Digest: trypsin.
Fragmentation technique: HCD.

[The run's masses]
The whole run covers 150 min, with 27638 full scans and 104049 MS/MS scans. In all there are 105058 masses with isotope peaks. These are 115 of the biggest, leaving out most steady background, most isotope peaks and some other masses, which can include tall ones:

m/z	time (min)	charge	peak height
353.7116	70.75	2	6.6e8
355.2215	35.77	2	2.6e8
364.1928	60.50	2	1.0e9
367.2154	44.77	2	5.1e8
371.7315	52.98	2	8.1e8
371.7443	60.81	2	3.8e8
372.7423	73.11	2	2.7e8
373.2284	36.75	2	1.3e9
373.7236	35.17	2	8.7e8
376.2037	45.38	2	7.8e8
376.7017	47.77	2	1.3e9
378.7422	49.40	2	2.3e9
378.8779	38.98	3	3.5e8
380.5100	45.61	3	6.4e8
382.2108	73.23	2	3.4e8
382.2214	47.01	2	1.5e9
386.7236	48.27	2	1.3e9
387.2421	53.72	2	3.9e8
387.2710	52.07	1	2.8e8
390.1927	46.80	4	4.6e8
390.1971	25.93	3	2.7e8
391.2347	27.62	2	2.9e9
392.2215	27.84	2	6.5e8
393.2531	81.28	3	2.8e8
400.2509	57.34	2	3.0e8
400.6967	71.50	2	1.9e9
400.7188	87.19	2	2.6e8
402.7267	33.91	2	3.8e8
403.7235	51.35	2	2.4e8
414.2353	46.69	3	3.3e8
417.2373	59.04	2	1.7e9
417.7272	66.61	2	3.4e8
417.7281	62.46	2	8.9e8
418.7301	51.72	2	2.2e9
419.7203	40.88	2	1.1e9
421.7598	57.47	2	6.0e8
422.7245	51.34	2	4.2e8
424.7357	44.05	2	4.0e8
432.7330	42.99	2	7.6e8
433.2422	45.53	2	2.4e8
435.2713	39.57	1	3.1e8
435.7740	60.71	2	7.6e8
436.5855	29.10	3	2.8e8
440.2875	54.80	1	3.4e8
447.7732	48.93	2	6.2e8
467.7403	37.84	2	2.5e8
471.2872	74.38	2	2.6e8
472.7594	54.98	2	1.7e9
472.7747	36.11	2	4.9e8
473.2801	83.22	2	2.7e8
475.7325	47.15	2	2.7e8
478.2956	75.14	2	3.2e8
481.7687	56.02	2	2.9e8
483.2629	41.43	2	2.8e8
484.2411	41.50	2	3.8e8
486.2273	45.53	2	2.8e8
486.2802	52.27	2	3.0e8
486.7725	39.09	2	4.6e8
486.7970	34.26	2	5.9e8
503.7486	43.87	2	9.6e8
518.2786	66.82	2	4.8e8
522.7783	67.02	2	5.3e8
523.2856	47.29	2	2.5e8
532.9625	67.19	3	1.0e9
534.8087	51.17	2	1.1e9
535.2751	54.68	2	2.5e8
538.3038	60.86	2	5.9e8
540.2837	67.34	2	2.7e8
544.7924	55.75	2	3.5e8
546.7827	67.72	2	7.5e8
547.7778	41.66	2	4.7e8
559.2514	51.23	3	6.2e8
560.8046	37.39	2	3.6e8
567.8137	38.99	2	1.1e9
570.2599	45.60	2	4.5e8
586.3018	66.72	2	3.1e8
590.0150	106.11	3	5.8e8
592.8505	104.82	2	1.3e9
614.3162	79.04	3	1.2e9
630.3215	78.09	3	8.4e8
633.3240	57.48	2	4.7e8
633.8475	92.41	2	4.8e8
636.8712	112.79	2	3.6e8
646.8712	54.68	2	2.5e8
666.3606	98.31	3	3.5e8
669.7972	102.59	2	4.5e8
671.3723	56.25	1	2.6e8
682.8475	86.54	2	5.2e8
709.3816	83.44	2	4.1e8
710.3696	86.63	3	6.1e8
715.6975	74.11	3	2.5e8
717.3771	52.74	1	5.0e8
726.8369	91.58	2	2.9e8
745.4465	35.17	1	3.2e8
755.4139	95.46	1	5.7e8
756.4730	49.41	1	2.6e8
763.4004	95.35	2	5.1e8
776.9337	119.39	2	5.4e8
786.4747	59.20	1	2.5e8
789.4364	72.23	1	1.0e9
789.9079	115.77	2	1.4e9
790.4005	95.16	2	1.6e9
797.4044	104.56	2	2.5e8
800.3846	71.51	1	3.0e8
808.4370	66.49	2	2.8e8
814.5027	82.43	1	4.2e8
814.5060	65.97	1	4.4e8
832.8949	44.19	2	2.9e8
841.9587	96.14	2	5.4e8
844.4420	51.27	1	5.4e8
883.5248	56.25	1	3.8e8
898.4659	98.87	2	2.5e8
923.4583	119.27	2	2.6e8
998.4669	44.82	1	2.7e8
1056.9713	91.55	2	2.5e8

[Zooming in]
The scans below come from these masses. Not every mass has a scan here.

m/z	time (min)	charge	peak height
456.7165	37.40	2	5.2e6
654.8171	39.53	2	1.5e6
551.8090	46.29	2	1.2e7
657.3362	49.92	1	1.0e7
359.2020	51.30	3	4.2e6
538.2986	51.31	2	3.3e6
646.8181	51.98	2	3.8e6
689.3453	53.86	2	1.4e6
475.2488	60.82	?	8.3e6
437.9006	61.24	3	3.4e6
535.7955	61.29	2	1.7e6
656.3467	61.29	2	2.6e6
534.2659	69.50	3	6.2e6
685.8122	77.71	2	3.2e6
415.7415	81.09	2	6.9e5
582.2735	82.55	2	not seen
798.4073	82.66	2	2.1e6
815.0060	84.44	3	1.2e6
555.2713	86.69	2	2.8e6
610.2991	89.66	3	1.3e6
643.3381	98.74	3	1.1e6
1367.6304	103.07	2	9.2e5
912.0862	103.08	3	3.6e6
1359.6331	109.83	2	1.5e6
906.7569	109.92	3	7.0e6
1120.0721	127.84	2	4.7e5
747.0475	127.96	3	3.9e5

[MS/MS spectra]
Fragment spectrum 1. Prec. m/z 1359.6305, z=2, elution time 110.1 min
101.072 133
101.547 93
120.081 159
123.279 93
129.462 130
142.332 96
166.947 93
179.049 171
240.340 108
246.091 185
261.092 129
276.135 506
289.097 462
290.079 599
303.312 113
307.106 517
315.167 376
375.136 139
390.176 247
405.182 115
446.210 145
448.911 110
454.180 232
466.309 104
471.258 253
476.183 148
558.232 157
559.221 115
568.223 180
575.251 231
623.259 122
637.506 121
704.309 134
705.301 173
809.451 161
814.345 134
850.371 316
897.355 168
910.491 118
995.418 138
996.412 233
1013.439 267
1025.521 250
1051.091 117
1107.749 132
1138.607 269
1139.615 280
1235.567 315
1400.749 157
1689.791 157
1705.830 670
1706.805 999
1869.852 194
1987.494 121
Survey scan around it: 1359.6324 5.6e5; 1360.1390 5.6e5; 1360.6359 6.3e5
What it could be:
1) VTNMEFQYPGTSKPQITDINFQC[+57.0215]: 90%
Fragment annotation:
101.072 133 imm. Q
101.547 93 unknown
120.081 159 imm. F
123.279 93 unknown
129.462 130 unknown
142.332 96 unknown
166.947 93 unknown
179.049 171 y1
240.340 108 unknown
246.091 185 internal NM
261.092 129 internal ME
276.135 506 internal FQ
289.097 462 y2-H2O
290.079 599 y2-NH3
303.312 113 unknown
307.106 517 y2
315.167 376 b3
375.136 139 internal NME
390.176 247 internal NFQ
405.182 115 unknown
446.210 145 b4
448.911 110 unknown
454.180 232 y3
466.309 104 unknown
471.258 253 internal PGTSK
476.183 148 internal TNME
558.232 157 b5-NH3
559.221 115 unknown
568.223 180 y4
575.251 231 b5
623.259 122 unknown
637.506 121 unknown
704.309 134 b6-H2O
705.301 173 b6-NH3
809.451 161 unknown
814.345 134 unknown
850.371 316 b7
897.355 168 unknown
910.491 118 unknown
995.418 138 b8-H2O
996.412 233 b8-NH3
1013.439 267 b8
1025.521 250 unknown
1051.091 117 unknown
1107.749 132 unknown
1138.607 269 unknown
1139.615 280 unknown
1235.567 315 y10
1400.749 157 unknown
1689.791 157 unknown
1705.830 670 y15
1706.805 999 unknown
1869.852 194 unknown
1987.494 121 unknown

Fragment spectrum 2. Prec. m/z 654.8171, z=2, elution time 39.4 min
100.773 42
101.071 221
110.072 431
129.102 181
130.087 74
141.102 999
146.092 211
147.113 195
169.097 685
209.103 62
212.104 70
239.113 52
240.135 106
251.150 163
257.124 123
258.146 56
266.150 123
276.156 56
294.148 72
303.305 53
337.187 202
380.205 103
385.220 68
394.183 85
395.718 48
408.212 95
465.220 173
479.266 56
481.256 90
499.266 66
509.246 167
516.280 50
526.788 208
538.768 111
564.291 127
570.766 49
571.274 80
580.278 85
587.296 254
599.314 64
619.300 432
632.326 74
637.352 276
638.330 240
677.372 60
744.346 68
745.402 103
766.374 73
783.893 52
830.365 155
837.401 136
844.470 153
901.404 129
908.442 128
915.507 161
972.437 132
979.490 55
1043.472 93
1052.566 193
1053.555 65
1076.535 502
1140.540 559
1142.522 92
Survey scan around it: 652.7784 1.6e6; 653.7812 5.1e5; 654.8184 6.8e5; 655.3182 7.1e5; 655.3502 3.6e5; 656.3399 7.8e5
What it could be:
1) APPAAASYSQAM[+15.9949]K: 99%
Fragment annotation:
100.773 42 unknown
101.071 221 imm. Q
110.072 431 unknown
129.102 181 y1-H2O
130.087 74 y1-NH3
141.102 999 a2
146.092 211 unknown
147.113 195 y1
169.097 685 b2
209.103 62 unknown
212.104 70 unknown
239.113 52 unknown
240.135 106 internal PAA
251.150 163 unknown
257.124 123 unknown
258.146 56 unknown
266.150 123 b3
276.156 56 unknown
294.148 72 y2
303.305 53 unknown
337.187 202 b4
380.205 103 unknown
385.220 68 unknown
394.183 85 unknown
395.718 48 unknown
408.212 95 unknown
465.220 173 unknown
479.266 56 b6
481.256 90 unknown
499.266 66 unknown
509.246 167 unknown
516.280 50 y5-CH4SO
526.788 208 unknown
538.768 111 y11-CH4SO++
564.291 127 unknown
570.766 49 y11++
571.274 80 unknown
580.278 85 y5
587.296 254 y12-CH4SO++
599.314 64 unknown
619.300 432 y12++
632.326 74 unknown
637.352 276 unknown
638.330 240 unknown
677.372 60 unknown
744.346 68 unknown
745.402 103 unknown
766.374 73 y7-CH4SO
783.893 52 unknown
830.365 155 y7
837.401 136 unknown
844.470 153 unknown
901.404 129 y8
908.442 128 y9-CH4SO
915.507 161 unknown
972.437 132 y9
979.490 55 y10-CH4SO
1043.472 93 y10
1052.566 193 unknown
1053.555 65 unknown
1076.535 502 y11-CH4SO
1140.540 559 y11
1142.522 92 unknown

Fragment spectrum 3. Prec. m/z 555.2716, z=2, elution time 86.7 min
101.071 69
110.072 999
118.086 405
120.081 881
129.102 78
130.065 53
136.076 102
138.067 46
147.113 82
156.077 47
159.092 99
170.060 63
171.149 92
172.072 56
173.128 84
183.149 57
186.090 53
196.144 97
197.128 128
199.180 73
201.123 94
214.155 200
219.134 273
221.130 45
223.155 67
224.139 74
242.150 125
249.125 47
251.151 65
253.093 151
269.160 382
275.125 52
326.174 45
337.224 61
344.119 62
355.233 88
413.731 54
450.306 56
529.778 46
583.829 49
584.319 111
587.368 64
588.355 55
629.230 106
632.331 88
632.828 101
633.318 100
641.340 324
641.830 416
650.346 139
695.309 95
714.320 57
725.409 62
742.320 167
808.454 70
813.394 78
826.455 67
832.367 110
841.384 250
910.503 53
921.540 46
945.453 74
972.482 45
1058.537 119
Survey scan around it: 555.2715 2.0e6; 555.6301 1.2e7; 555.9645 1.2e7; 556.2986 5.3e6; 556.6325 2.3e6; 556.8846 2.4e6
What it could be:
1) HDGGFDLVHI: 98%
Fragment annotation:
101.071 69 unknown
110.072 999 imm. H
118.086 405 unknown
120.081 881 imm. F
129.102 78 unknown
130.065 53 unknown
136.076 102 unknown
138.067 46 unknown
147.113 82 unknown
156.077 47 unknown
159.092 99 unknown
170.060 63 unknown
171.149 92 unknown
172.072 56 unknown
173.128 84 unknown
183.149 57 unknown
186.090 53 unknown
196.144 97 unknown
197.128 128 unknown
199.180 73 unknown
201.123 94 unknown
214.155 200 unknown
219.134 273 unknown
221.130 45 unknown
223.155 67 unknown
224.139 74 unknown
242.150 125 unknown
249.125 47 unknown
251.151 65 y2-H2O
253.093 151 b2
269.160 382 y2
275.125 52 unknown
326.174 45 unknown
337.224 61 unknown
344.119 62 unknown
355.233 88 unknown
413.731 54 unknown
450.306 56 unknown
529.778 46 unknown
583.829 49 unknown
584.319 111 unknown
587.368 64 unknown
588.355 55 unknown
629.230 106 b6
632.331 88 unknown
632.828 101 unknown
633.318 100 unknown
641.340 324 unknown
641.830 416 unknown
650.346 139 unknown
695.309 95 unknown
714.320 57 a7
725.409 62 unknown
742.320 167 b7
808.454 70 unknown
813.394 78 a8
826.455 67 unknown
832.367 110 unknown
841.384 250 b8
910.503 53 unknown
921.540 46 unknown
945.453 74 unknown
972.482 45 y9
1058.537 119 unknown

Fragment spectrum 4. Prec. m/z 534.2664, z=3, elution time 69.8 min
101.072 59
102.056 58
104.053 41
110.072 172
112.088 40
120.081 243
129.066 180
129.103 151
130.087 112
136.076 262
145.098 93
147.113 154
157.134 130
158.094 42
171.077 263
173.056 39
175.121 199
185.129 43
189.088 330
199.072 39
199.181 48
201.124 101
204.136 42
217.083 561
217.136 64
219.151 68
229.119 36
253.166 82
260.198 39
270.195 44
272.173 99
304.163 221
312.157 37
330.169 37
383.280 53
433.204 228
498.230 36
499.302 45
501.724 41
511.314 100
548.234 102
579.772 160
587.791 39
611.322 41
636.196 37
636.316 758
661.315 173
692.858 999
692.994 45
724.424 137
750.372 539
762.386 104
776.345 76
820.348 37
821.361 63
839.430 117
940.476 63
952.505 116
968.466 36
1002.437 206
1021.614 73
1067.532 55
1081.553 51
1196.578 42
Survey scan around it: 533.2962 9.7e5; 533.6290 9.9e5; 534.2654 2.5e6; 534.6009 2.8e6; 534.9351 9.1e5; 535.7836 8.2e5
What it could be:
1) TDIIRPEDLDEER: 99%
Fragment annotation:
101.072 59 unknown
102.056 58 imm. E
104.053 41 unknown
110.072 172 unknown
112.088 40 imm. R-NH3
120.081 243 unknown
129.066 180 unknown
129.103 151 unknown
130.087 112 unknown
136.076 262 unknown
145.098 93 unknown
147.113 154 unknown
157.134 130 unknown
158.094 42 y1-NH3
171.077 263 unknown
173.056 39 unknown
175.121 199 y1
185.129 43 unknown
189.088 330 a2
199.072 39 b2-H2O
199.181 48 unknown
201.124 101 internal DI-CO
204.136 42 unknown
217.083 561 b2
217.136 64 unknown
219.151 68 unknown
229.119 36 internal DI
253.166 82 unknown
260.198 39 unknown
270.195 44 internal IR
272.173 99 unknown
304.163 221 y2
312.157 37 b3-H2O
330.169 37 b3
383.280 53 internal IIR
433.204 228 y3
498.230 36 internal RPED
499.302 45 unknown
501.724 41 y8++
511.314 100 unknown
548.234 102 y4
579.772 160 y9++
587.791 39 unknown
611.322 41 unknown
636.196 37 unknown
636.316 758 y10++
661.315 173 y5
692.858 999 y11++
692.994 45 unknown
724.424 137 unknown
750.372 539 y12++
762.386 104 unknown
776.345 76 y6
820.348 37 unknown
821.361 63 unknown
839.430 117 unknown
940.476 63 b8
952.505 116 unknown
968.466 36 unknown
1002.437 206 y8
1021.614 73 unknown
1067.532 55 unknown
1081.553 51 unknown
1196.578 42 unknown

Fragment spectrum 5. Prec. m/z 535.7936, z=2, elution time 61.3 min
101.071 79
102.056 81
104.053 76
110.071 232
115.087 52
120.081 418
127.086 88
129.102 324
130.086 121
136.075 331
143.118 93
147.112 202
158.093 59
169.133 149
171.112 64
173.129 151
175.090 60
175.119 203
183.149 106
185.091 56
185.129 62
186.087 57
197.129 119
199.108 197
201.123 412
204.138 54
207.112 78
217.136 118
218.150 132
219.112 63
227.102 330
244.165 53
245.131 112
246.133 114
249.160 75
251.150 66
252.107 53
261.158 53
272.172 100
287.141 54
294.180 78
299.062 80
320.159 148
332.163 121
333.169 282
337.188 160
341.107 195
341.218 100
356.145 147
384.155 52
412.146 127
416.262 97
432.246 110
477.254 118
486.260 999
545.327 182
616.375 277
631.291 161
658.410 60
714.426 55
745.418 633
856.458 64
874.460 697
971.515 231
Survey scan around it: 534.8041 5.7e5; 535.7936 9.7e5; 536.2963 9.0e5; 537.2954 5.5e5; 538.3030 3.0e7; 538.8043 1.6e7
What it could be:
1) VPEESIQLR: 99%
Fragment annotation:
101.071 79 imm. Q
102.056 81 imm. E
104.053 76 unknown
110.071 232 unknown
115.087 52 unknown
120.081 418 unknown
127.086 88 unknown
129.102 324 unknown
130.086 121 unknown
136.075 331 unknown
143.118 93 unknown
147.112 202 unknown
158.093 59 y1-NH3
169.133 149 a2
171.112 64 unknown
173.129 151 unknown
175.090 60 unknown
175.119 203 y1
183.149 106 unknown
185.091 56 unknown
185.129 62 unknown
186.087 57 unknown
197.129 119 b2
199.108 197 unknown
201.123 412 unknown
204.138 54 unknown
207.112 78 unknown
217.136 118 unknown
218.150 132 unknown
219.112 63 unknown
227.102 330 unknown
244.165 53 unknown
245.131 112 unknown
246.133 114 unknown
249.160 75 unknown
251.150 66 unknown
252.107 53 unknown
261.158 53 unknown
272.172 100 unknown
287.141 54 unknown
294.180 78 unknown
299.062 80 unknown
320.159 148 unknown
332.163 121 unknown
333.169 282 unknown
337.188 160 unknown
341.107 195 unknown
341.218 100 unknown
356.145 147 internal PEE
384.155 52 unknown
412.146 127 unknown
416.262 97 y3
432.246 110 unknown
477.254 118 y8-H2O++
486.260 999 y8++
545.327 182 unknown
616.375 277 y5
631.291 161 unknown
658.410 60 unknown
714.426 55 unknown
745.418 633 y6
856.458 64 y7-H2O
874.460 697 y7
971.515 231 y8

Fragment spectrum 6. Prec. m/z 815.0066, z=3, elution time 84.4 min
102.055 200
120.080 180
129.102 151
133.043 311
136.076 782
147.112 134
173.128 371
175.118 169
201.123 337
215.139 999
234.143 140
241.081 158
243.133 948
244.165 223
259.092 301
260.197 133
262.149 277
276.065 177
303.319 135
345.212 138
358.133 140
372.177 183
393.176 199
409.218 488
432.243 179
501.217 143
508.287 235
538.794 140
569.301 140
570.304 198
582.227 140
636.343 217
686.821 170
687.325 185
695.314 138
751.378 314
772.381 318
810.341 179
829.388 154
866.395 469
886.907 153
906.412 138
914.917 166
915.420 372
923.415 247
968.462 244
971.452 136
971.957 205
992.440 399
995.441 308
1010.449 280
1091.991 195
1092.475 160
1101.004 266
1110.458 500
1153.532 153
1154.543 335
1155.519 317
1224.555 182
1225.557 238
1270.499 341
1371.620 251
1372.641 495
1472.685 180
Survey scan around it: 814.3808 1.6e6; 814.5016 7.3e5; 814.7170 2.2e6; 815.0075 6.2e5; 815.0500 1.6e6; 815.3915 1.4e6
What it could be:
1) SNQDHIDLSYC[+57.0215]DEDDQVFSR: 99%
Fragment annotation:
102.055 200 imm. E
120.080 180 imm. F
129.102 151 unknown
133.043 311 imm. C(cam)
136.076 782 imm. Y
147.112 134 unknown
173.128 371 unknown
175.118 169 y1
201.123 337 unknown
215.139 999 unknown
234.143 140 unknown
241.081 158 unknown
243.133 948 unknown
244.165 223 unknown
259.092 301 unknown
260.197 133 unknown
262.149 277 y2
276.065 177 unknown
303.319 135 unknown
345.212 138 unknown
358.133 140 internal NQD
372.177 183 unknown
393.176 199 unknown
409.218 488 y3
432.243 179 unknown
501.217 143 unknown
508.287 235 y4
538.794 140 unknown
569.301 140 unknown
570.304 198 unknown
582.227 140 b5
636.343 217 y5
686.821 170 unknown
687.325 185 unknown
695.314 138 b6
751.378 314 y6
772.381 318 unknown
810.341 179 b7
829.388 154 unknown
866.395 469 y7
886.907 153 unknown
906.412 138 unknown
914.917 166 unknown
915.420 372 unknown
923.415 247 b8
968.462 244 unknown
971.452 136 unknown
971.957 205 unknown
992.440 399 b9-H2O
995.441 308 y8
1010.449 280 b9
1091.991 195 unknown
1092.475 160 y9-H2O
1101.004 266 unknown
1110.458 500 y9
1153.532 153 unknown
1154.543 335 unknown
1155.519 317 b10-H2O
1224.555 182 unknown
1225.557 238 unknown
1270.499 341 y10
1371.620 251 unknown
1372.641 495 unknown
1472.685 180 unknown

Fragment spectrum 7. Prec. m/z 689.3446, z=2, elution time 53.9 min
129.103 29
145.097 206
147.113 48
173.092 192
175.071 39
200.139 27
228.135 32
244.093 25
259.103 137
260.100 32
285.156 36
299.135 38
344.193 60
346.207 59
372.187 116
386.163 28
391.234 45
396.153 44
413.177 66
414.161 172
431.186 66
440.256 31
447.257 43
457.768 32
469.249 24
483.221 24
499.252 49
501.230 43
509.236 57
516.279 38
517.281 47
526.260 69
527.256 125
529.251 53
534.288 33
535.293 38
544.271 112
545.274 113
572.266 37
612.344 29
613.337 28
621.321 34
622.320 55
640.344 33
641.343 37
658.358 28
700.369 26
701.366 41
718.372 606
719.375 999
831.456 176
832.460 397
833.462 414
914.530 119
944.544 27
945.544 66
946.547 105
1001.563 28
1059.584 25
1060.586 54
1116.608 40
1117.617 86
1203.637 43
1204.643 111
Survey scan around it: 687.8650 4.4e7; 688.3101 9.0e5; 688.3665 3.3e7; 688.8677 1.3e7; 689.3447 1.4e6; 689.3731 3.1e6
What it could be:
1) SSSDSPTATANLVK: 90%
Fragment annotation:
129.103 29 y1-H2O
145.097 206 unknown
147.113 48 y1
173.092 192 unknown
175.071 39 b2
200.139 27 unknown
228.135 32 unknown
244.093 25 b3-H2O
259.103 137 unknown
260.100 32 unknown
285.156 36 unknown
299.135 38 unknown
344.193 60 unknown
346.207 59 unknown
372.187 116 unknown
386.163 28 unknown
391.234 45 unknown
396.153 44 unknown
413.177 66 unknown
414.161 172 unknown
431.186 66 unknown
440.256 31 unknown
447.257 43 unknown
457.768 32 y9++
469.249 24 unknown
483.221 24 unknown
499.252 49 unknown
501.230 43 unknown
509.236 57 unknown
516.279 38 unknown
517.281 47 unknown
526.260 69 unknown
527.256 125 unknown
529.251 53 unknown
534.288 33 unknown
535.293 38 unknown
544.271 112 unknown
545.274 113 unknown
572.266 37 unknown
612.344 29 unknown
613.337 28 unknown
621.321 34 unknown
622.320 55 unknown
640.344 33 unknown
641.343 37 unknown
658.358 28 unknown
700.369 26 unknown
701.366 41 unknown
718.372 606 unknown
719.375 999 unknown
831.456 176 unknown
832.460 397 unknown
833.462 414 unknown
914.530 119 y9
944.544 27 unknown
945.544 66 unknown
946.547 105 unknown
1001.563 28 y10
1059.584 25 unknown
1060.586 54 unknown
1116.608 40 unknown
1117.617 86 unknown
1203.637 43 unknown
1204.643 111 unknown

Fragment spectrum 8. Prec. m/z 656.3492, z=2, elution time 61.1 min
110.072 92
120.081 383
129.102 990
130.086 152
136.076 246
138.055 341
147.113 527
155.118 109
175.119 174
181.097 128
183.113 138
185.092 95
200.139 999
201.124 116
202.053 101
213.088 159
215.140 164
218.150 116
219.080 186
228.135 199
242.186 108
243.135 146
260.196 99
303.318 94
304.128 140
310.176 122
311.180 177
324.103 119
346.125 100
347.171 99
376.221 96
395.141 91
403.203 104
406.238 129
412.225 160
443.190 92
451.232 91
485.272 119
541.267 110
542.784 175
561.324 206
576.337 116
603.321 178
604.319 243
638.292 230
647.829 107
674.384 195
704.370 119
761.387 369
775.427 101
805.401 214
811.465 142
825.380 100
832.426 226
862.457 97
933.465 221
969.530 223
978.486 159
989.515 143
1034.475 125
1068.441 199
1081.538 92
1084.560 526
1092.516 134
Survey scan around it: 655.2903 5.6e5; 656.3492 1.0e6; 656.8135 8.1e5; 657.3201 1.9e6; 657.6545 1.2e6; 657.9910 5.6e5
What it could be:
1) NIDGTHIAETLK: 99%
Fragment annotation:
110.072 92 imm. H
120.081 383 unknown
129.102 990 y1-H2O
130.086 152 y1-NH3
136.076 246 unknown
138.055 341 unknown
147.113 527 y1
155.118 109 unknown
175.119 174 unknown
181.097 128 unknown
183.113 138 unknown
185.092 95 unknown
200.139 999 a2
201.124 116 unknown
202.053 101 unknown
213.088 159 unknown
215.140 164 unknown
218.150 116 unknown
219.080 186 unknown
228.135 199 b2
242.186 108 y2-H2O
243.135 146 unknown
260.196 99 y2
303.318 94 unknown
304.128 140 unknown
310.176 122 unknown
311.180 177 unknown
324.103 119 unknown
346.125 100 unknown
347.171 99 unknown
376.221 96 unknown
395.141 91 unknown
403.203 104 unknown
406.238 129 y7++
412.225 160 unknown
443.190 92 unknown
451.232 91 internal HIAE
485.272 119 y9++
541.267 110 unknown
542.784 175 y10++
561.324 206 y5
576.337 116 unknown
603.321 178 unknown
604.319 243 unknown
638.292 230 b6
647.829 107 parent-NH3++
674.384 195 unknown
704.370 119 unknown
761.387 369 unknown
775.427 101 unknown
805.401 214 unknown
811.465 142 y7
825.380 100 unknown
832.426 226 unknown
862.457 97 unknown
933.465 221 unknown
969.530 223 y9
978.486 159 unknown
989.515 143 unknown
1034.475 125 b10-H2O
1068.441 199 unknown
1081.538 92 unknown
1084.560 526 y10
1092.516 134 unknown

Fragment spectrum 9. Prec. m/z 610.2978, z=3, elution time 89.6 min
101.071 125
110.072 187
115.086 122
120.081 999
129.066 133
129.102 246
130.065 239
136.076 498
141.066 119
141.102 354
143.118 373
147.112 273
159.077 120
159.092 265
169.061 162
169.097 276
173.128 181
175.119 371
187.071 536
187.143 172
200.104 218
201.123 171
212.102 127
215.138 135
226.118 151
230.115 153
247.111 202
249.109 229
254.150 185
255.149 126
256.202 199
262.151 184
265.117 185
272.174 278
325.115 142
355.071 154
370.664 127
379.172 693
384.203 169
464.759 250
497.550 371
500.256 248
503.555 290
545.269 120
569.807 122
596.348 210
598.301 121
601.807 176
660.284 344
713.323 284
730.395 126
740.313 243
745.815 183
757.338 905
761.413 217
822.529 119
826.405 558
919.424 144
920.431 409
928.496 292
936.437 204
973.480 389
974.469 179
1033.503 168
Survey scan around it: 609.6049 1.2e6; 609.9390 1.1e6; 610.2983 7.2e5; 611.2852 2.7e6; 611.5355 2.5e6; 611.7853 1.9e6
What it could be:
1) FVDHVDIFVPC[+57.0215]GGRPN: 99%
Fragment annotation:
101.071 125 unknown
110.072 187 imm. H
115.086 122 unknown
120.081 999 imm. F
129.066 133 unknown
129.102 246 unknown
130.065 239 unknown
136.076 498 unknown
141.066 119 unknown
141.102 354 unknown
143.118 373 unknown
147.112 273 unknown
159.077 120 unknown
159.092 265 unknown
169.061 162 unknown
169.097 276 unknown
173.128 181 unknown
175.119 371 unknown
187.071 536 unknown
187.143 172 unknown
200.104 218 unknown
201.123 171 unknown
212.102 127 y2-H2O
215.138 135 unknown
226.118 151 unknown
230.115 153 y2
247.111 202 unknown
249.109 229 unknown
254.150 185 unknown
255.149 126 unknown
256.202 199 unknown
262.151 184 unknown
265.117 185 unknown
272.174 278 unknown
325.115 142 unknown
355.071 154 unknown
370.664 127 y7-NH3++
379.172 693 y7++
384.203 169 unknown
464.759 250 unknown
497.550 371 unknown
500.256 248 y5
503.555 290 unknown
545.269 120 unknown
569.807 122 unknown
596.348 210 unknown
598.301 121 b5
601.807 176 unknown
660.284 344 y6
713.323 284 b6
730.395 126 unknown
740.313 243 y7-NH3
745.815 183 unknown
757.338 905 y7
761.413 217 unknown
822.529 119 unknown
826.405 558 b7
919.424 144 unknown
920.431 409 unknown
928.496 292 unknown
936.437 204 unknown
973.480 389 b8
974.469 179 unknown
1033.503 168 unknown

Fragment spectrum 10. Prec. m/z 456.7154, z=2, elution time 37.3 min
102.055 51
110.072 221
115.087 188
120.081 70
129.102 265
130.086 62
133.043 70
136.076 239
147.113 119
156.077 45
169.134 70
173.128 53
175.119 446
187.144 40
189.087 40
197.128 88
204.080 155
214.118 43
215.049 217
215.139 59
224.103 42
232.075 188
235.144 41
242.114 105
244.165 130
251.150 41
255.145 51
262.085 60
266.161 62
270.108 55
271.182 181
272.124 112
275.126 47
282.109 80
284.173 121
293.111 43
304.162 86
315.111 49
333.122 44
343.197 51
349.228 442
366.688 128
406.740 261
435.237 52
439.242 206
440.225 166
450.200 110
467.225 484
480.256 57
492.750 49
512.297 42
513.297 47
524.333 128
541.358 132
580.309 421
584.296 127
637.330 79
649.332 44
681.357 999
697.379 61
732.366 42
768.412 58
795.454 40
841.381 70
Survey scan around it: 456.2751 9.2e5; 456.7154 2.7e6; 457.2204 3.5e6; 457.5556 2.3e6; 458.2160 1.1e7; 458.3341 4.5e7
What it could be:
1) AC[+57.0215]TIYER: 99%
Fragment annotation:
102.055 51 imm. E
110.072 221 unknown
115.087 188 unknown
120.081 70 unknown
129.102 265 unknown
130.086 62 unknown
133.043 70 imm. C(cam)
136.076 239 imm. Y
147.113 119 unknown
156.077 45 unknown
169.134 70 unknown
173.128 53 unknown
175.119 446 y1
187.144 40 unknown
189.087 40 unknown
197.128 88 unknown
204.080 155 a2
214.118 43 unknown
215.049 217 unknown
215.139 59 unknown
224.103 42 unknown
232.075 188 b2
235.144 41 unknown
242.114 105 unknown
244.165 130 unknown
251.150 41 unknown
255.145 51 unknown
262.085 60 unknown
266.161 62 unknown
270.108 55 unknown
271.182 181 unknown
272.124 112 unknown
275.126 47 unknown
282.109 80 unknown
284.173 121 unknown
293.111 43 unknown
304.162 86 y2
315.111 49 b3-H2O
333.122 44 b3
343.197 51 unknown
349.228 442 unknown
366.688 128 unknown
406.740 261 unknown
435.237 52 unknown
439.242 206 unknown
440.225 166 unknown
450.200 110 y3-NH3
467.225 484 y3
480.256 57 unknown
492.750 49 unknown
512.297 42 unknown
513.297 47 unknown
524.333 128 unknown
541.358 132 unknown
580.309 421 y4
584.296 127 unknown
637.330 79 unknown
649.332 44 unknown
681.357 999 y5
697.379 61 unknown
732.366 42 unknown
768.412 58 unknown
795.454 40 unknown
841.381 70 y6

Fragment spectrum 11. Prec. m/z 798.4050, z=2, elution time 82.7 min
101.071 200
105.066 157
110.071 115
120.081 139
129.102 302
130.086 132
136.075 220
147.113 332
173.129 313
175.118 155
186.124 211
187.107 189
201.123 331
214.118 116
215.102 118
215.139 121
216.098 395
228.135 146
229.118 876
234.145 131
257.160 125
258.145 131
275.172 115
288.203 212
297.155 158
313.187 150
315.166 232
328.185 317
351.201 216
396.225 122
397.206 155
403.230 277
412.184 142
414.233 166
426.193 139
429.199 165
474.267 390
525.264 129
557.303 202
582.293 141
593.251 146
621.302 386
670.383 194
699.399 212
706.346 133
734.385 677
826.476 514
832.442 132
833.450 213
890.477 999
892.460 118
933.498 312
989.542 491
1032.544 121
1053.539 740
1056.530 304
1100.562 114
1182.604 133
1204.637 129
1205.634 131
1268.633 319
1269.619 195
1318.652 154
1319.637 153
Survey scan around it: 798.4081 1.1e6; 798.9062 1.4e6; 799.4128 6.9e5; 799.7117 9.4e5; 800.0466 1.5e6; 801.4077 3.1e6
What it could be:
1) IDVSQYGVIM[+15.9949]AGAQK: 99%
Fragment annotation:
101.071 200 imm. Q
105.066 157 unknown
110.071 115 unknown
120.081 139 unknown
129.102 302 y1-H2O
130.086 132 y1-NH3
136.075 220 imm. Y
147.113 332 y1
173.129 313 unknown
175.118 155 unknown
186.124 211 unknown
187.107 189 internal VS
201.123 331 a2
214.118 116 unknown
215.102 118 internal DV
215.139 121 unknown
216.098 395 internal SQ
228.135 146 unknown
229.118 876 b2
234.145 131 unknown
257.160 125 y2-H2O
258.145 131 y2-NH3
275.172 115 y2
288.203 212 unknown
297.155 158 internal VSQ-H2O
313.187 150 unknown
315.166 232 internal VSQ
328.185 317 b3
351.201 216 unknown
396.225 122 unknown
397.206 155 b4-H2O
403.230 277 y4
412.184 142 unknown
414.233 166 unknown
426.193 139 unknown
429.199 165 unknown
474.267 390 y5
525.264 129 b5-H2O
557.303 202 y6-CH4SO
582.293 141 unknown
593.251 146 unknown
621.302 386 y6
670.383 194 y7-CH4SO
699.399 212 unknown
706.346 133 b6
734.385 677 y7
826.476 514 y9-CH4SO
832.442 132 unknown
833.450 213 y8
890.477 999 y9
892.460 118 unknown
933.498 312 unknown
989.542 491 y10-CH4SO
1032.544 121 unknown
1053.539 740 y10
1056.530 304 unknown
1100.562 114 unknown
1182.604 133 unknown
1204.637 129 y12-CH4SO
1205.634 131 y12-CH4SO 13C
1268.633 319 y12
1269.619 195 unknown
1318.652 154 unknown
1319.637 153 unknown

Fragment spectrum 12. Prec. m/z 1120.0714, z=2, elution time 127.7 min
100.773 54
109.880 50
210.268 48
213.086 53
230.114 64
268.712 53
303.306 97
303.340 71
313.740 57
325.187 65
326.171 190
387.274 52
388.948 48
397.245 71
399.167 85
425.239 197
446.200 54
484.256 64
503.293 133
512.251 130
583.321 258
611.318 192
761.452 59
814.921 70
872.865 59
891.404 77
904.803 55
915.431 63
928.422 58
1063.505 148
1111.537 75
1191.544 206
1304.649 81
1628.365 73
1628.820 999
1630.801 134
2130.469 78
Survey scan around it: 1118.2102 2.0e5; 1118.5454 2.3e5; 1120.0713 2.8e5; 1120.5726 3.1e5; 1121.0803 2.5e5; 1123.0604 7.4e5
What it could be:
1) WPDLVPNLIQTASGEDVQTR: 90%
Fragment annotation:
100.773 54 unknown
109.880 50 unknown
210.268 48 unknown
213.086 53 internal PD
230.114 64 internal QT
268.712 53 unknown
303.306 97 unknown
303.340 71 unknown
313.740 57 unknown
325.187 65 internal PNL
326.171 190 internal PDL
387.274 52 unknown
388.948 48 unknown
397.245 71 unknown
399.167 85 b3
425.239 197 internal PDLV
446.200 54 unknown
484.256 64 a4
503.293 133 y4
512.251 130 b4
583.321 258 a5
611.318 192 b5
761.452 59 unknown
814.921 70 y15++
872.865 59 unknown
891.404 77 y8
904.803 55 unknown
915.431 63 unknown
928.422 58 unknown
1063.505 148 y10
1111.537 75 parent-NH3++
1191.544 206 y11
1304.649 81 y12
1628.365 73 unknown
1628.820 999 y15
1630.801 134 unknown
2130.469 78 unknown

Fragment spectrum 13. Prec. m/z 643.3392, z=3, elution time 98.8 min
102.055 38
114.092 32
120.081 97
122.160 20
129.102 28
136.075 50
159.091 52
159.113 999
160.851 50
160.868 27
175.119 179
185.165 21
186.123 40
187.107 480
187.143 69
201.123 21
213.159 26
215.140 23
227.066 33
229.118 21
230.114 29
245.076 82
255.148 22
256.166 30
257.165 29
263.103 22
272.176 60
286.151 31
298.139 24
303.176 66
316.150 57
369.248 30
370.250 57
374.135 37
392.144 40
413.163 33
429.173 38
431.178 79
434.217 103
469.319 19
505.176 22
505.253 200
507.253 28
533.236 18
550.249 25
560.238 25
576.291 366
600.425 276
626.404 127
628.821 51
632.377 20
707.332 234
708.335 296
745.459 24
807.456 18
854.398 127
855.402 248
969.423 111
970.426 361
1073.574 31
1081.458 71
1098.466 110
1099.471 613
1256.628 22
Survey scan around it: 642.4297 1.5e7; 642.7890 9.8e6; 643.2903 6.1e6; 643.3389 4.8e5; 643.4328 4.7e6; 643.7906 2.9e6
What it could be: unassigned

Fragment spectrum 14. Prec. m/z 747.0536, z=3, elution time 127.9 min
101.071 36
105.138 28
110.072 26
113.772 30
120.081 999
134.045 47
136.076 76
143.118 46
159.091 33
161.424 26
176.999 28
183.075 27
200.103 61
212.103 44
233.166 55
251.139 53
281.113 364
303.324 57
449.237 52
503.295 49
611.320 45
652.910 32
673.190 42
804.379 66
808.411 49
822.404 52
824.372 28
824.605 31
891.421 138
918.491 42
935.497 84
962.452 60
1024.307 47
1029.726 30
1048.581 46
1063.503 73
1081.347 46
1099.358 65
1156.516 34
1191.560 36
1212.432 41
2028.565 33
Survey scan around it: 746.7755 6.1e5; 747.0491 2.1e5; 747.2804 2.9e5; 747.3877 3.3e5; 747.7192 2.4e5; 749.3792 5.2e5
Same neutral mass as scan 12, in a different charge state and at about the same time. The peaks in common include that scan's b5, y4, y8, y10 and y11.
What it could be:
1) WPDLVPNLIQTASGEDVQTR: 90%
Fragment annotation:
101.071 36 imm. Q
105.138 28 unknown
110.072 26 unknown
113.772 30 unknown
120.081 999 unknown
134.045 47 unknown
136.076 76 unknown
143.118 46 unknown
159.091 33 imm. W
161.424 26 unknown
176.999 28 unknown
183.075 27 unknown
200.103 61 unknown
212.103 44 unknown
233.166 55 unknown
251.139 53 unknown
281.113 364 unknown
303.324 57 unknown
449.237 52 unknown
503.295 49 y4
611.320 45 b5
652.910 32 unknown
673.190 42 unknown
804.379 66 y7
808.411 49 unknown
822.404 52 b7
824.372 28 unknown
824.605 31 unknown
891.421 138 y8
918.491 42 unknown
935.497 84 b8
962.452 60 y9
1024.307 47 unknown
1029.726 30 unknown
1048.581 46 b9
1063.503 73 y10
1081.347 46 unknown
1099.358 65 unknown
1156.516 34 unknown
1191.560 36 y11
1212.432 41 unknown
2028.565 33 unknown

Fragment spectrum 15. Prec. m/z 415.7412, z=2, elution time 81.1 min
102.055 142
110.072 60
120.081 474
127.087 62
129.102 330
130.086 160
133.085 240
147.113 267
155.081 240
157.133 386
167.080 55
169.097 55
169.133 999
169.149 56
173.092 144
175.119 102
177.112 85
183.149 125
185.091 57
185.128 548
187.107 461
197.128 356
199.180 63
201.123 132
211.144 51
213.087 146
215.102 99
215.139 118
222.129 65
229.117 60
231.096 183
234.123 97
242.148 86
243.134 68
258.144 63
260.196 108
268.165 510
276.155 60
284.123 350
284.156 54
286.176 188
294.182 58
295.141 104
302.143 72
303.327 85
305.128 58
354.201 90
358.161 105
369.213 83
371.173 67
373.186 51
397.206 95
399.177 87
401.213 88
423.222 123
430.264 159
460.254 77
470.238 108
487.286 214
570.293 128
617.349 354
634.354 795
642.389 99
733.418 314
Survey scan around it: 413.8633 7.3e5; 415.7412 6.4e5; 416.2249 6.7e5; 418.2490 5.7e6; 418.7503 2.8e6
What it could be:
1) PVFGPSVK: 99%
Fragment annotation:
102.055 142 unknown
110.072 60 unknown
120.081 474 imm. F
127.087 62 unknown
129.102 330 y1-H2O
130.086 160 y1-NH3
133.085 240 unknown
147.113 267 y1
155.081 240 unknown
157.133 386 unknown
167.080 55 unknown
169.097 55 unknown
169.133 999 a2
169.149 56 unknown
173.092 144 unknown
175.119 102 unknown
177.112 85 unknown
183.149 125 unknown
185.091 57 unknown
185.128 548 unknown
187.107 461 unknown
197.128 356 b2
199.180 63 unknown
201.123 132 unknown
211.144 51 unknown
213.087 146 unknown
215.102 99 unknown
215.139 118 unknown
222.129 65 unknown
229.117 60 unknown
231.096 183 unknown
234.123 97 unknown
242.148 86 unknown
243.134 68 unknown
258.144 63 unknown
260.196 108 unknown
268.165 510 unknown
276.155 60 unknown
284.123 350 unknown
284.156 54 unknown
286.176 188 unknown
294.182 58 unknown
295.141 104 unknown
302.143 72 unknown
303.327 85 unknown
305.128 58 unknown
354.201 90 unknown
358.161 105 unknown
369.213 83 unknown
371.173 67 unknown
373.186 51 unknown
397.206 95 unknown
399.177 87 unknown
401.213 88 b4
423.222 123 unknown
430.264 159 y4
460.254 77 unknown
470.238 108 unknown
487.286 214 y5
570.293 128 unknown
617.349 354 unknown
634.354 795 y6
642.389 99 unknown
733.418 314 y7

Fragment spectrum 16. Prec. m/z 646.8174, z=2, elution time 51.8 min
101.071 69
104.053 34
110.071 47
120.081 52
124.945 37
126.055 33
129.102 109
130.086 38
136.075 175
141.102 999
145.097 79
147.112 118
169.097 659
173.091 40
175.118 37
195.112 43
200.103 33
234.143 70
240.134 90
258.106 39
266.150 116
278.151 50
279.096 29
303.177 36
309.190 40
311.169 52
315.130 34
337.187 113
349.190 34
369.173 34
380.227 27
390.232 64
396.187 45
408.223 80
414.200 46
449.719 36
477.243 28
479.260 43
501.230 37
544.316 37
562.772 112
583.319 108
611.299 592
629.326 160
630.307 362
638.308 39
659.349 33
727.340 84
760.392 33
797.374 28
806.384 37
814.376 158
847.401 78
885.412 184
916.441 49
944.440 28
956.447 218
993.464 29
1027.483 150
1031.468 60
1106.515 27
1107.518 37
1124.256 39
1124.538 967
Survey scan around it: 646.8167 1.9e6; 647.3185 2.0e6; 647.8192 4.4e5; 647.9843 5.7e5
Compared with scan 2, this peptide measures about 16.00 Da lighter. The peaks in common include scan 2's b2, b3, b4, b6 and y1. Shifted by that mass: that scan's y2 to 278.151, y7 to 814.376, y8 to 885.412, y9 to 956.447, y10 to 1027.483.
What it could be:
1) APPAAASYSQAMK: 99%
Fragment annotation:
101.071 69 imm. Q
104.053 34 imm. M
110.071 47 unknown
120.081 52 unknown
124.945 37 unknown
126.055 33 unknown
129.102 109 y1-H2O
130.086 38 y1-NH3
136.075 175 imm. Y
141.102 999 a2
145.097 79 unknown
147.112 118 y1
169.097 659 b2
173.091 40 unknown
175.118 37 unknown
195.112 43 internal PP
200.103 33 internal QA
234.143 70 unknown
240.134 90 internal PAA
258.106 39 unknown
266.150 116 b3
278.151 50 y2
279.096 29 unknown
303.177 36 unknown
309.190 40 a4
311.169 52 internal PAAA
315.130 34 unknown
337.187 113 b4
349.190 34 y3
369.173 34 unknown
380.227 27 a5
390.232 64 unknown
396.187 45 unknown
408.223 80 b5
414.200 46 unknown
449.719 36 unknown
477.243 28 y4
479.260 43 b6
501.230 37 unknown
544.316 37 unknown
562.772 112 y11++
583.319 108 unknown
611.299 592 y12++
629.326 160 unknown
630.307 362 unknown
638.308 39 parent-NH3++
659.349 33 unknown
727.340 84 y6
760.392 33 unknown
797.374 28 unknown
806.384 37 unknown
814.376 158 y7
847.401 78 unknown
885.412 184 y8
916.441 49 unknown
944.440 28 b10
956.447 218 y9
993.464 29 unknown
1027.483 150 y10
1031.468 60 unknown
1106.515 27 unknown
1107.518 37 y11-NH3
1124.256 39 unknown
1124.538 967 y11

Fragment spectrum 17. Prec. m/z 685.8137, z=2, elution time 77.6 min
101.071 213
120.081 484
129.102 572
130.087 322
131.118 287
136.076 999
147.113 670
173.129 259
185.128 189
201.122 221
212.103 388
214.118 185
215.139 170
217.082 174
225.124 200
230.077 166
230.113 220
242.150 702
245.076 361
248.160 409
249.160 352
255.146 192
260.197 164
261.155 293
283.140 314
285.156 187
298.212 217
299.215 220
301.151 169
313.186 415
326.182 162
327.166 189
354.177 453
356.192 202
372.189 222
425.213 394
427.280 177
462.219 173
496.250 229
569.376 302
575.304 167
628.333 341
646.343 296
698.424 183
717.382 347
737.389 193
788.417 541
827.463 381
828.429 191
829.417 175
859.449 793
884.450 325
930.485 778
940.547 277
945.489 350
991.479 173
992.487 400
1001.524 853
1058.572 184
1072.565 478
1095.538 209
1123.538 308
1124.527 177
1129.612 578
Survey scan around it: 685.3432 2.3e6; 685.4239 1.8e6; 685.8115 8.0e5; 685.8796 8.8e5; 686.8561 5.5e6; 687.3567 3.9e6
What it could be:
1) NDQEFEAYLNK: 99%
Fragment annotation:
101.071 213 imm. Q
120.081 484 imm. F
129.102 572 y1-H2O
130.087 322 y1-NH3
131.118 287 unknown
136.076 999 imm. Y
147.113 670 y1
173.129 259 unknown
185.128 189 unknown
201.122 221 unknown
212.103 388 unknown
214.118 185 unknown
215.139 170 unknown
217.082 174 unknown
225.124 200 unknown
230.077 166 b2
230.113 220 unknown
242.150 702 unknown
245.076 361 unknown
248.160 409 unknown
249.160 352 unknown
255.146 192 unknown
260.197 164 unknown
261.155 293 y2
283.140 314 unknown
285.156 187 unknown
298.212 217 unknown
299.215 220 unknown
301.151 169 unknown
313.186 415 unknown
326.182 162 unknown
327.166 189 unknown
354.177 453 unknown
356.192 202 unknown
372.189 222 unknown
425.213 394 unknown
427.280 177 unknown
462.219 173 unknown
496.250 229 unknown
569.376 302 unknown
575.304 167 unknown
628.333 341 unknown
646.343 296 unknown
698.424 183 unknown
717.382 347 unknown
737.389 193 y6
788.417 541 unknown
827.463 381 unknown
828.429 191 unknown
829.417 175 unknown
859.449 793 unknown
884.450 325 y7
930.485 778 unknown
940.547 277 unknown
945.489 350 unknown
991.479 173 unknown
992.487 400 unknown
1001.524 853 unknown
1058.572 184 unknown
1072.565 478 unknown
1095.538 209 unknown
1123.538 308 y9-H2O
1124.527 177 y9-NH3
1129.612 578 unknown

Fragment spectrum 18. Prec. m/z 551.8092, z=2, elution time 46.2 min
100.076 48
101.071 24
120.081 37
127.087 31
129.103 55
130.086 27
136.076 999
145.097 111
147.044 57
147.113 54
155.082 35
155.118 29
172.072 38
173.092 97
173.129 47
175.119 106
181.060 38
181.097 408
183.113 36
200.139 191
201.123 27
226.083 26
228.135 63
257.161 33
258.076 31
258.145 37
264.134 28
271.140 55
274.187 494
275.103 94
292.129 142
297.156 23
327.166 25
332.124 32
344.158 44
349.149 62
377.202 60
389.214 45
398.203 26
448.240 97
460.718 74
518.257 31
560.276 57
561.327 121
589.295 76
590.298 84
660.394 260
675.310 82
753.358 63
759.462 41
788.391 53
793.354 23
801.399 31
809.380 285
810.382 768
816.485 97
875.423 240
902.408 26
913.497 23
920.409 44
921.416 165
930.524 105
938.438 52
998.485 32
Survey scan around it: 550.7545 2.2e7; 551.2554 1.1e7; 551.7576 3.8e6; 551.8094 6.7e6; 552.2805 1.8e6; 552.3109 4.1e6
What it could be:
1) ATNGVVIATEK: 99%
Fragment annotation:
100.076 48 unknown
101.071 24 unknown
120.081 37 unknown
127.087 31 unknown
129.103 55 y1-H2O
130.086 27 y1-NH3
136.076 999 unknown
145.097 111 a2
147.044 57 unknown
147.113 54 y1
155.082 35 b2-H2O
155.118 29 unknown
172.072 38 unknown
173.092 97 b2
173.129 47 unknown
175.119 106 unknown
181.060 38 unknown
181.097 408 unknown
183.113 36 unknown
200.139 191 unknown
201.123 27 unknown
226.083 26 unknown
228.135 63 unknown
257.161 33 unknown
258.076 31 unknown
258.145 37 y2-H2O
264.134 28 unknown
271.140 55 unknown
274.187 494 unknown
275.103 94 unknown
292.129 142 unknown
297.156 23 unknown
327.166 25 unknown
332.124 32 unknown
344.158 44 b4
349.149 62 unknown
377.202 60 y3
389.214 45 unknown
398.203 26 unknown
448.240 97 y4
460.718 74 unknown
518.257 31 unknown
560.276 57 unknown
561.327 121 y5
589.295 76 unknown
590.298 84 unknown
660.394 260 y6
675.310 82 unknown
753.358 63 unknown
759.462 41 y7
788.391 53 unknown
793.354 23 unknown
801.399 31 unknown
809.380 285 unknown
810.382 768 unknown
816.485 97 y8
875.423 240 unknown
902.408 26 unknown
913.497 23 y9-NH3
920.409 44 unknown
921.416 165 unknown
930.524 105 y9
938.438 52 unknown
998.485 32 unknown

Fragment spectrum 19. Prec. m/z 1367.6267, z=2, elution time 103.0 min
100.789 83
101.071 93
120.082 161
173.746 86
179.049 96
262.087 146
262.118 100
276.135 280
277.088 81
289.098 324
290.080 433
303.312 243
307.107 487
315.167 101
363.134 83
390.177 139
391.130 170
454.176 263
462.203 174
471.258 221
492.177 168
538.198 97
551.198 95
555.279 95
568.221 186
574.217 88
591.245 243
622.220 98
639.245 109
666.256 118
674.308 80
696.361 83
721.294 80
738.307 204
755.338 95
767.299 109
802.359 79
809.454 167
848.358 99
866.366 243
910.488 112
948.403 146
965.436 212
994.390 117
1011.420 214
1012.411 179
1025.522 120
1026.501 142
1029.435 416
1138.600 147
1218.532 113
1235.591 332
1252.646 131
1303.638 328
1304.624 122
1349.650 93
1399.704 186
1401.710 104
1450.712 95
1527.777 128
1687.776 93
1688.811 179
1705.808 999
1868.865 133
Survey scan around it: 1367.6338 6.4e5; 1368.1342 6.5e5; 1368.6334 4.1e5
Relative to scan 1, this peptide measures about 15.99 Da heavier. The peaks in common include scan 1's b3, y1, y2, y3, y4, y10 and y15. Moved by the same mass: scan 1's b4 to 462.203, b5 to 591.245, b7 to 866.366, b8 to 1029.435.
What it could be:
1) VTNM[+15.9949]EFQYPGTSKPQITDINFQC[+57.0215]: 99%
Fragment annotation:
100.789 83 unknown
101.071 93 imm. Q
120.082 161 imm. F
173.746 86 unknown
179.049 96 y1
262.087 146 internal NM[+15.9949]
262.118 100 internal NF
276.135 280 internal FQ
277.088 81 internal M[+15.9949]E
289.098 324 y2-H2O
290.080 433 y2-NH3
303.312 243 unknown
307.107 487 y2
315.167 101 b3
363.134 83 internal TNM[+15.9949]
390.177 139 internal NFQ
391.130 170 internal NM[+15.9949]E
454.176 263 y3
462.203 174 b4
471.258 221 internal PGTSK
492.177 168 internal TNM[+15.9949]E
538.198 97 internal NM[+15.9949]EF
551.198 95 y4-NH3
555.279 95 internal PQITD
568.221 186 y4
574.217 88 b5-NH3
591.245 243 b5
622.220 98 unknown
639.245 109 unknown
666.256 118 unknown
674.308 80 unknown
696.361 83 unknown
721.294 80 b6-NH3
738.307 204 b6
755.338 95 unknown
767.299 109 unknown
802.359 79 unknown
809.454 167 unknown
848.358 99 b7-H2O
866.366 243 b7
910.488 112 unknown
948.403 146 unknown
965.436 212 b8-CH4SO
994.390 117 unknown
1011.420 214 b8-H2O
1012.411 179 b8-NH3
1025.522 120 unknown
1026.501 142 unknown
1029.435 416 b8
1138.600 147 unknown
1218.532 113 y10-NH3
1235.591 332 y10
1252.646 131 unknown
1303.638 328 unknown
1304.624 122 unknown
1349.650 93 unknown
1399.704 186 unknown
1401.710 104 unknown
1450.712 95 y12
1527.777 128 unknown
1687.776 93 unknown
1688.811 179 y15-NH3
1705.808 999 y15
1868.865 133 y16

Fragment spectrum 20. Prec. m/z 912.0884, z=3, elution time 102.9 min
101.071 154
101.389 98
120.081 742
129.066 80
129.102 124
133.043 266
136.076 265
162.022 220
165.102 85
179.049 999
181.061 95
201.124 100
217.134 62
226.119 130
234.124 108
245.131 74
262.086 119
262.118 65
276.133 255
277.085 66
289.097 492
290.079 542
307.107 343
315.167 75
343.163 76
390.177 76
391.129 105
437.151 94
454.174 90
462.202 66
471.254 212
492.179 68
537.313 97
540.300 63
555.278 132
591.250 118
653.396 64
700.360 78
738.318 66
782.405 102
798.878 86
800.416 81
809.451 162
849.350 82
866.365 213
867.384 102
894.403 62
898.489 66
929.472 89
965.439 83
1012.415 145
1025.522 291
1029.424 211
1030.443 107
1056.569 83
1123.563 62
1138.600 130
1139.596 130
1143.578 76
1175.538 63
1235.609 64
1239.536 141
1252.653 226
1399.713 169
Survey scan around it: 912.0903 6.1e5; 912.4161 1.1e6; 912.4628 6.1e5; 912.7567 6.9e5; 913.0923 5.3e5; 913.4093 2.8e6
The same neutral mass as scan 19, at another charge and at about the same time. Recurring here: scan 19's b4, b5, b6, b7, b8, y1, y2 and y3.
What it could be:
1) VTNM[+15.9949]EFQYPGTSKPQITDINFQC[+57.0215]: 99%
Fragment annotation:
101.071 154 imm. Q
101.389 98 unknown
120.081 742 imm. F
129.066 80 unknown
129.102 124 unknown
133.043 266 imm. C(cam)
136.076 265 imm. Y
162.022 220 unknown
165.102 85 unknown
179.049 999 y1
181.061 95 unknown
201.124 100 b2
217.134 62 unknown
226.119 130 internal PQ
234.124 108 internal NF-CO
245.131 74 unknown
262.086 119 internal NM[+15.9949]
262.118 65 internal NF
276.133 255 internal FQ
277.085 66 internal M[+15.9949]E
289.097 492 y2-H2O
290.079 542 y2-NH3
307.107 343 y2
315.167 75 b3
343.163 76 internal DIN
390.177 76 internal NFQ
391.129 105 internal NM[+15.9949]E
437.151 94 y3-NH3
454.174 90 y3
462.202 66 b4
471.254 212 internal PGTSK
492.179 68 internal TNM[+15.9949]E
537.313 97 unknown
540.300 63 unknown
555.278 132 internal PQITD
591.250 118 b5
653.396 64 unknown
700.360 78 unknown
738.318 66 b6
782.405 102 unknown
798.878 86 b14++
800.416 81 unknown
809.451 162 unknown
849.350 82 b7-NH3
866.365 213 b7
867.384 102 unknown
894.403 62 unknown
898.489 66 unknown
929.472 89 unknown
965.439 83 b8-CH4SO
1012.415 145 b8-NH3
1025.522 291 unknown
1029.424 211 b8
1030.443 107 unknown
1056.569 83 unknown
1123.563 62 unknown
1138.600 130 unknown
1139.596 130 unknown
1143.578 76 unknown
1175.538 63 unknown
1235.609 64 unknown
1239.536 141 unknown
1252.653 226 unknown
1399.713 169 unknown

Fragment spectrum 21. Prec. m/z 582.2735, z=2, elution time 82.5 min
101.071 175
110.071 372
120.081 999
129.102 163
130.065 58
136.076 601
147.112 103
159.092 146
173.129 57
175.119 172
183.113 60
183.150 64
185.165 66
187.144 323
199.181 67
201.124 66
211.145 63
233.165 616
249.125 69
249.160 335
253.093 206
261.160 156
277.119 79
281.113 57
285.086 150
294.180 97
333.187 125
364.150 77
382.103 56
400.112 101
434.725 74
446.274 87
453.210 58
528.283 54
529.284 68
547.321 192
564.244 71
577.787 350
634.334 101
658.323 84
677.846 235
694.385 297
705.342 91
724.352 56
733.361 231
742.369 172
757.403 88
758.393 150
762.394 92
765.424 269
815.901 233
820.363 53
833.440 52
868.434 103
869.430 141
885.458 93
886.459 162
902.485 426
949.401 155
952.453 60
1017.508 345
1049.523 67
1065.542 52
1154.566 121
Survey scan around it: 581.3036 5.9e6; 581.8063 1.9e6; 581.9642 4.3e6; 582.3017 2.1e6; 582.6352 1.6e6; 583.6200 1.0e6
What it could be:
1) TIEDYYFGR: 98%
Fragment annotation:
101.071 175 unknown
110.071 372 unknown
120.081 999 imm. F
129.102 163 unknown
130.065 58 unknown
136.076 601 imm. Y
147.112 103 unknown
159.092 146 unknown
173.129 57 unknown
175.119 172 y1
183.113 60 unknown
183.150 64 unknown
185.165 66 unknown
187.144 323 a2
199.181 67 unknown
201.124 66 unknown
211.145 63 unknown
233.165 616 unknown
249.125 69 unknown
249.160 335 unknown
253.093 206 unknown
261.160 156 unknown
277.119 79 unknown
281.113 57 unknown
285.086 150 unknown
294.180 97 unknown
333.187 125 unknown
364.150 77 unknown
382.103 56 unknown
400.112 101 unknown
434.725 74 unknown
446.274 87 unknown
453.210 58 unknown
528.283 54 unknown
529.284 68 unknown
547.321 192 unknown
564.244 71 unknown
577.787 350 unknown
634.334 101 unknown
658.323 84 unknown
677.846 235 unknown
694.385 297 unknown
705.342 91 y5
724.352 56 unknown
733.361 231 unknown
742.369 172 unknown
757.403 88 unknown
758.393 150 unknown
762.394 92 unknown
765.424 269 unknown
815.901 233 unknown
820.363 53 y6
833.440 52 unknown
868.434 103 unknown
869.430 141 unknown
885.458 93 unknown
886.459 162 unknown
902.485 426 unknown
949.401 155 y7
952.453 60 unknown
1017.508 345 unknown
1049.523 67 unknown
1065.542 52 unknown
1154.566 121 unknown

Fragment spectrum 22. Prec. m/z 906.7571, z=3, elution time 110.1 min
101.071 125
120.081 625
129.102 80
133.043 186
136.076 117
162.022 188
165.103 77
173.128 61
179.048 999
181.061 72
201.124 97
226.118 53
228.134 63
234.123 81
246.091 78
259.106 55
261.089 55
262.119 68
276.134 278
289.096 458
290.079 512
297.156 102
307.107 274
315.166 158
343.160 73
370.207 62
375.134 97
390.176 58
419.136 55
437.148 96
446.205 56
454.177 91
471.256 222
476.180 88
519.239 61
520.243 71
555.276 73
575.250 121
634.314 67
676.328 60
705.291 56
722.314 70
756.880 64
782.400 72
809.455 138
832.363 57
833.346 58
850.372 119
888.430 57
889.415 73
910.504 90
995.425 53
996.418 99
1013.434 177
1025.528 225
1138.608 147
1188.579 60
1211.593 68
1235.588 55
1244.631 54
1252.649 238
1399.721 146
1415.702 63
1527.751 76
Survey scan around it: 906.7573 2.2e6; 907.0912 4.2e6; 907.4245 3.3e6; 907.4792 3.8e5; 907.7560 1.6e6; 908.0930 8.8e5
The same neutral mass as scan 1, in a different charge state and at about the same time. Recurring here: that scan's b4, b5, b7, b8, y1, y2, y3 and y10.
What it could be:
1) VTNMEFQYPGTSKPQITDINFQC[+57.0215]: 99%
Fragment annotation:
101.071 125 imm. Q
120.081 625 imm. F
129.102 80 unknown
133.043 186 imm. C(cam)
136.076 117 imm. Y
162.022 188 unknown
165.103 77 unknown
173.128 61 a2
179.048 999 y1
181.061 72 unknown
201.124 97 b2
226.118 53 internal PQ
228.134 63 internal IN
234.123 81 internal NF-CO
246.091 78 internal NM
259.106 55 unknown
261.089 55 internal ME
262.119 68 internal NF
276.134 278 internal FQ
289.096 458 y2-H2O
290.079 512 y2-NH3
297.156 102 b3-H2O
307.107 274 y2
315.166 158 b3
343.160 73 internal DIN
370.207 62 unknown
375.134 97 internal NME
390.176 58 internal NFQ
419.136 55 unknown
437.148 96 y3-NH3
446.205 56 b4
454.177 91 y3
471.256 222 internal PGTSK
476.180 88 internal TNME
519.239 61 unknown
520.243 71 unknown
555.276 73 internal PQITD
575.250 121 b5
634.314 67 unknown
676.328 60 unknown
705.291 56 b6-NH3
722.314 70 b6
756.880 64 unknown
782.400 72 unknown
809.455 138 unknown
832.363 57 b7-H2O
833.346 58 b7-NH3
850.372 119 b7
888.430 57 unknown
889.415 73 unknown
910.504 90 unknown
995.425 53 b8-H2O
996.418 99 b8-NH3
1013.434 177 b8
1025.528 225 unknown
1138.608 147 unknown
1188.579 60 unknown
1211.593 68 unknown
1235.588 55 y10
1244.631 54 unknown
1252.649 238 unknown
1399.721 146 unknown
1415.702 63 unknown
1527.751 76 unknown

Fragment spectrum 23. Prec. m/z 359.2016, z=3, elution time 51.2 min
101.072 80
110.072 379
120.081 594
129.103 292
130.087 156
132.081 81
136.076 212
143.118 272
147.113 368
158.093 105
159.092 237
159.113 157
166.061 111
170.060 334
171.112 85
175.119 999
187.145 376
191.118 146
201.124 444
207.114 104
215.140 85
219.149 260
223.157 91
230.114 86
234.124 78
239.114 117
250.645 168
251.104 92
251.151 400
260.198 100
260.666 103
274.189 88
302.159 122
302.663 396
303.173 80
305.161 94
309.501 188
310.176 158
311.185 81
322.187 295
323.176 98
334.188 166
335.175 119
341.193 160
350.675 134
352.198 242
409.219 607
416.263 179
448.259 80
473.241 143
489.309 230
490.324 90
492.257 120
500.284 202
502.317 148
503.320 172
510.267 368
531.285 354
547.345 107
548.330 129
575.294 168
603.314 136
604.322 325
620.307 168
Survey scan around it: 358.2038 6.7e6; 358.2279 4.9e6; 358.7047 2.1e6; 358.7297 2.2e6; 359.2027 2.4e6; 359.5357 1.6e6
What it could be:
1) LHTLTTSFR: 99%
Fragment annotation:
101.072 80 unknown
110.072 379 imm. H
120.081 594 imm. F
129.103 292 unknown
130.087 156 unknown
132.081 81 unknown
136.076 212 unknown
143.118 272 unknown
147.113 368 unknown
158.093 105 y1-NH3
159.092 237 unknown
159.113 157 unknown
166.061 111 unknown
170.060 334 unknown
171.112 85 unknown
175.119 999 y1
187.145 376 unknown
191.118 146 unknown
201.124 444 unknown
207.114 104 unknown
215.140 85 unknown
219.149 260 unknown
223.157 91 a2
230.114 86 unknown
234.124 78 unknown
239.114 117 unknown
250.645 168 unknown
251.104 92 unknown
251.151 400 b2
260.198 100 unknown
260.666 103 unknown
274.189 88 unknown
302.159 122 unknown
302.663 396 unknown
303.173 80 unknown
305.161 94 y2-NH3
309.501 188 unknown
310.176 158 unknown
311.185 81 unknown
322.187 295 y2
323.176 98 unknown
334.188 166 unknown
335.175 119 unknown
341.193 160 unknown
350.675 134 unknown
352.198 242 b3
409.219 607 y3
416.263 179 unknown
448.259 80 unknown
473.241 143 y8-NH3++
489.309 230 unknown
490.324 90 unknown
492.257 120 y4-H2O
500.284 202 unknown
502.317 148 unknown
503.320 172 unknown
510.267 368 y4
531.285 354 unknown
547.345 107 unknown
548.330 129 unknown
575.294 168 unknown
603.314 136 unknown
604.322 325 unknown
620.307 168 unknown

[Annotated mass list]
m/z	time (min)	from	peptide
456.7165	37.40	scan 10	AC[+57.0215]TIYER
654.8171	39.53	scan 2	APPAAASYSQAM[+15.9949]K
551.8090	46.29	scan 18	ATNGVVIATEK
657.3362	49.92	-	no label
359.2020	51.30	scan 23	LHTLTTSFR
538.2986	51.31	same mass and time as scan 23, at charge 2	LHTLTTSFR
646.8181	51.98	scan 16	APPAAASYSQAMK
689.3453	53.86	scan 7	SSSDSPTATANLVK
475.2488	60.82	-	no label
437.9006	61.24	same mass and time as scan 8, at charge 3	NIDGTHIAETLK
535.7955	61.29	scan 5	VPEESIQLR
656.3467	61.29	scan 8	NIDGTHIAETLK
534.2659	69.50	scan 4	TDIIRPEDLDEER
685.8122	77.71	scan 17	NDQEFEAYLNK
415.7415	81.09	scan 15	PVFGPSVK
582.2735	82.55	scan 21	TIEDYYFGR
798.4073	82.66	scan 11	IDVSQYGVIM[+15.9949]AGAQK
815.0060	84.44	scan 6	SNQDHIDLSYC[+57.0215]DEDDQVFSR
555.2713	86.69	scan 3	HDGGFDLVHI
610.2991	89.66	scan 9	FVDHVDIFVPC[+57.0215]GGRPN
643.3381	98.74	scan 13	no label
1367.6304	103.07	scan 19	VTNM[+15.9949]EFQYPGTSKPQITDINFQC[+57.0215]
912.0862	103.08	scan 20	VTNM[+15.9949]EFQYPGTSKPQITDINFQC[+57.0215]
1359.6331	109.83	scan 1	VTNMEFQYPGTSKPQITDINFQC[+57.0215]
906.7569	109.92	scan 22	VTNMEFQYPGTSKPQITDINFQC[+57.0215]
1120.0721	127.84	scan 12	WPDLVPNLIQTASGEDVQTR
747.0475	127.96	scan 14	WPDLVPNLIQTASGEDVQTR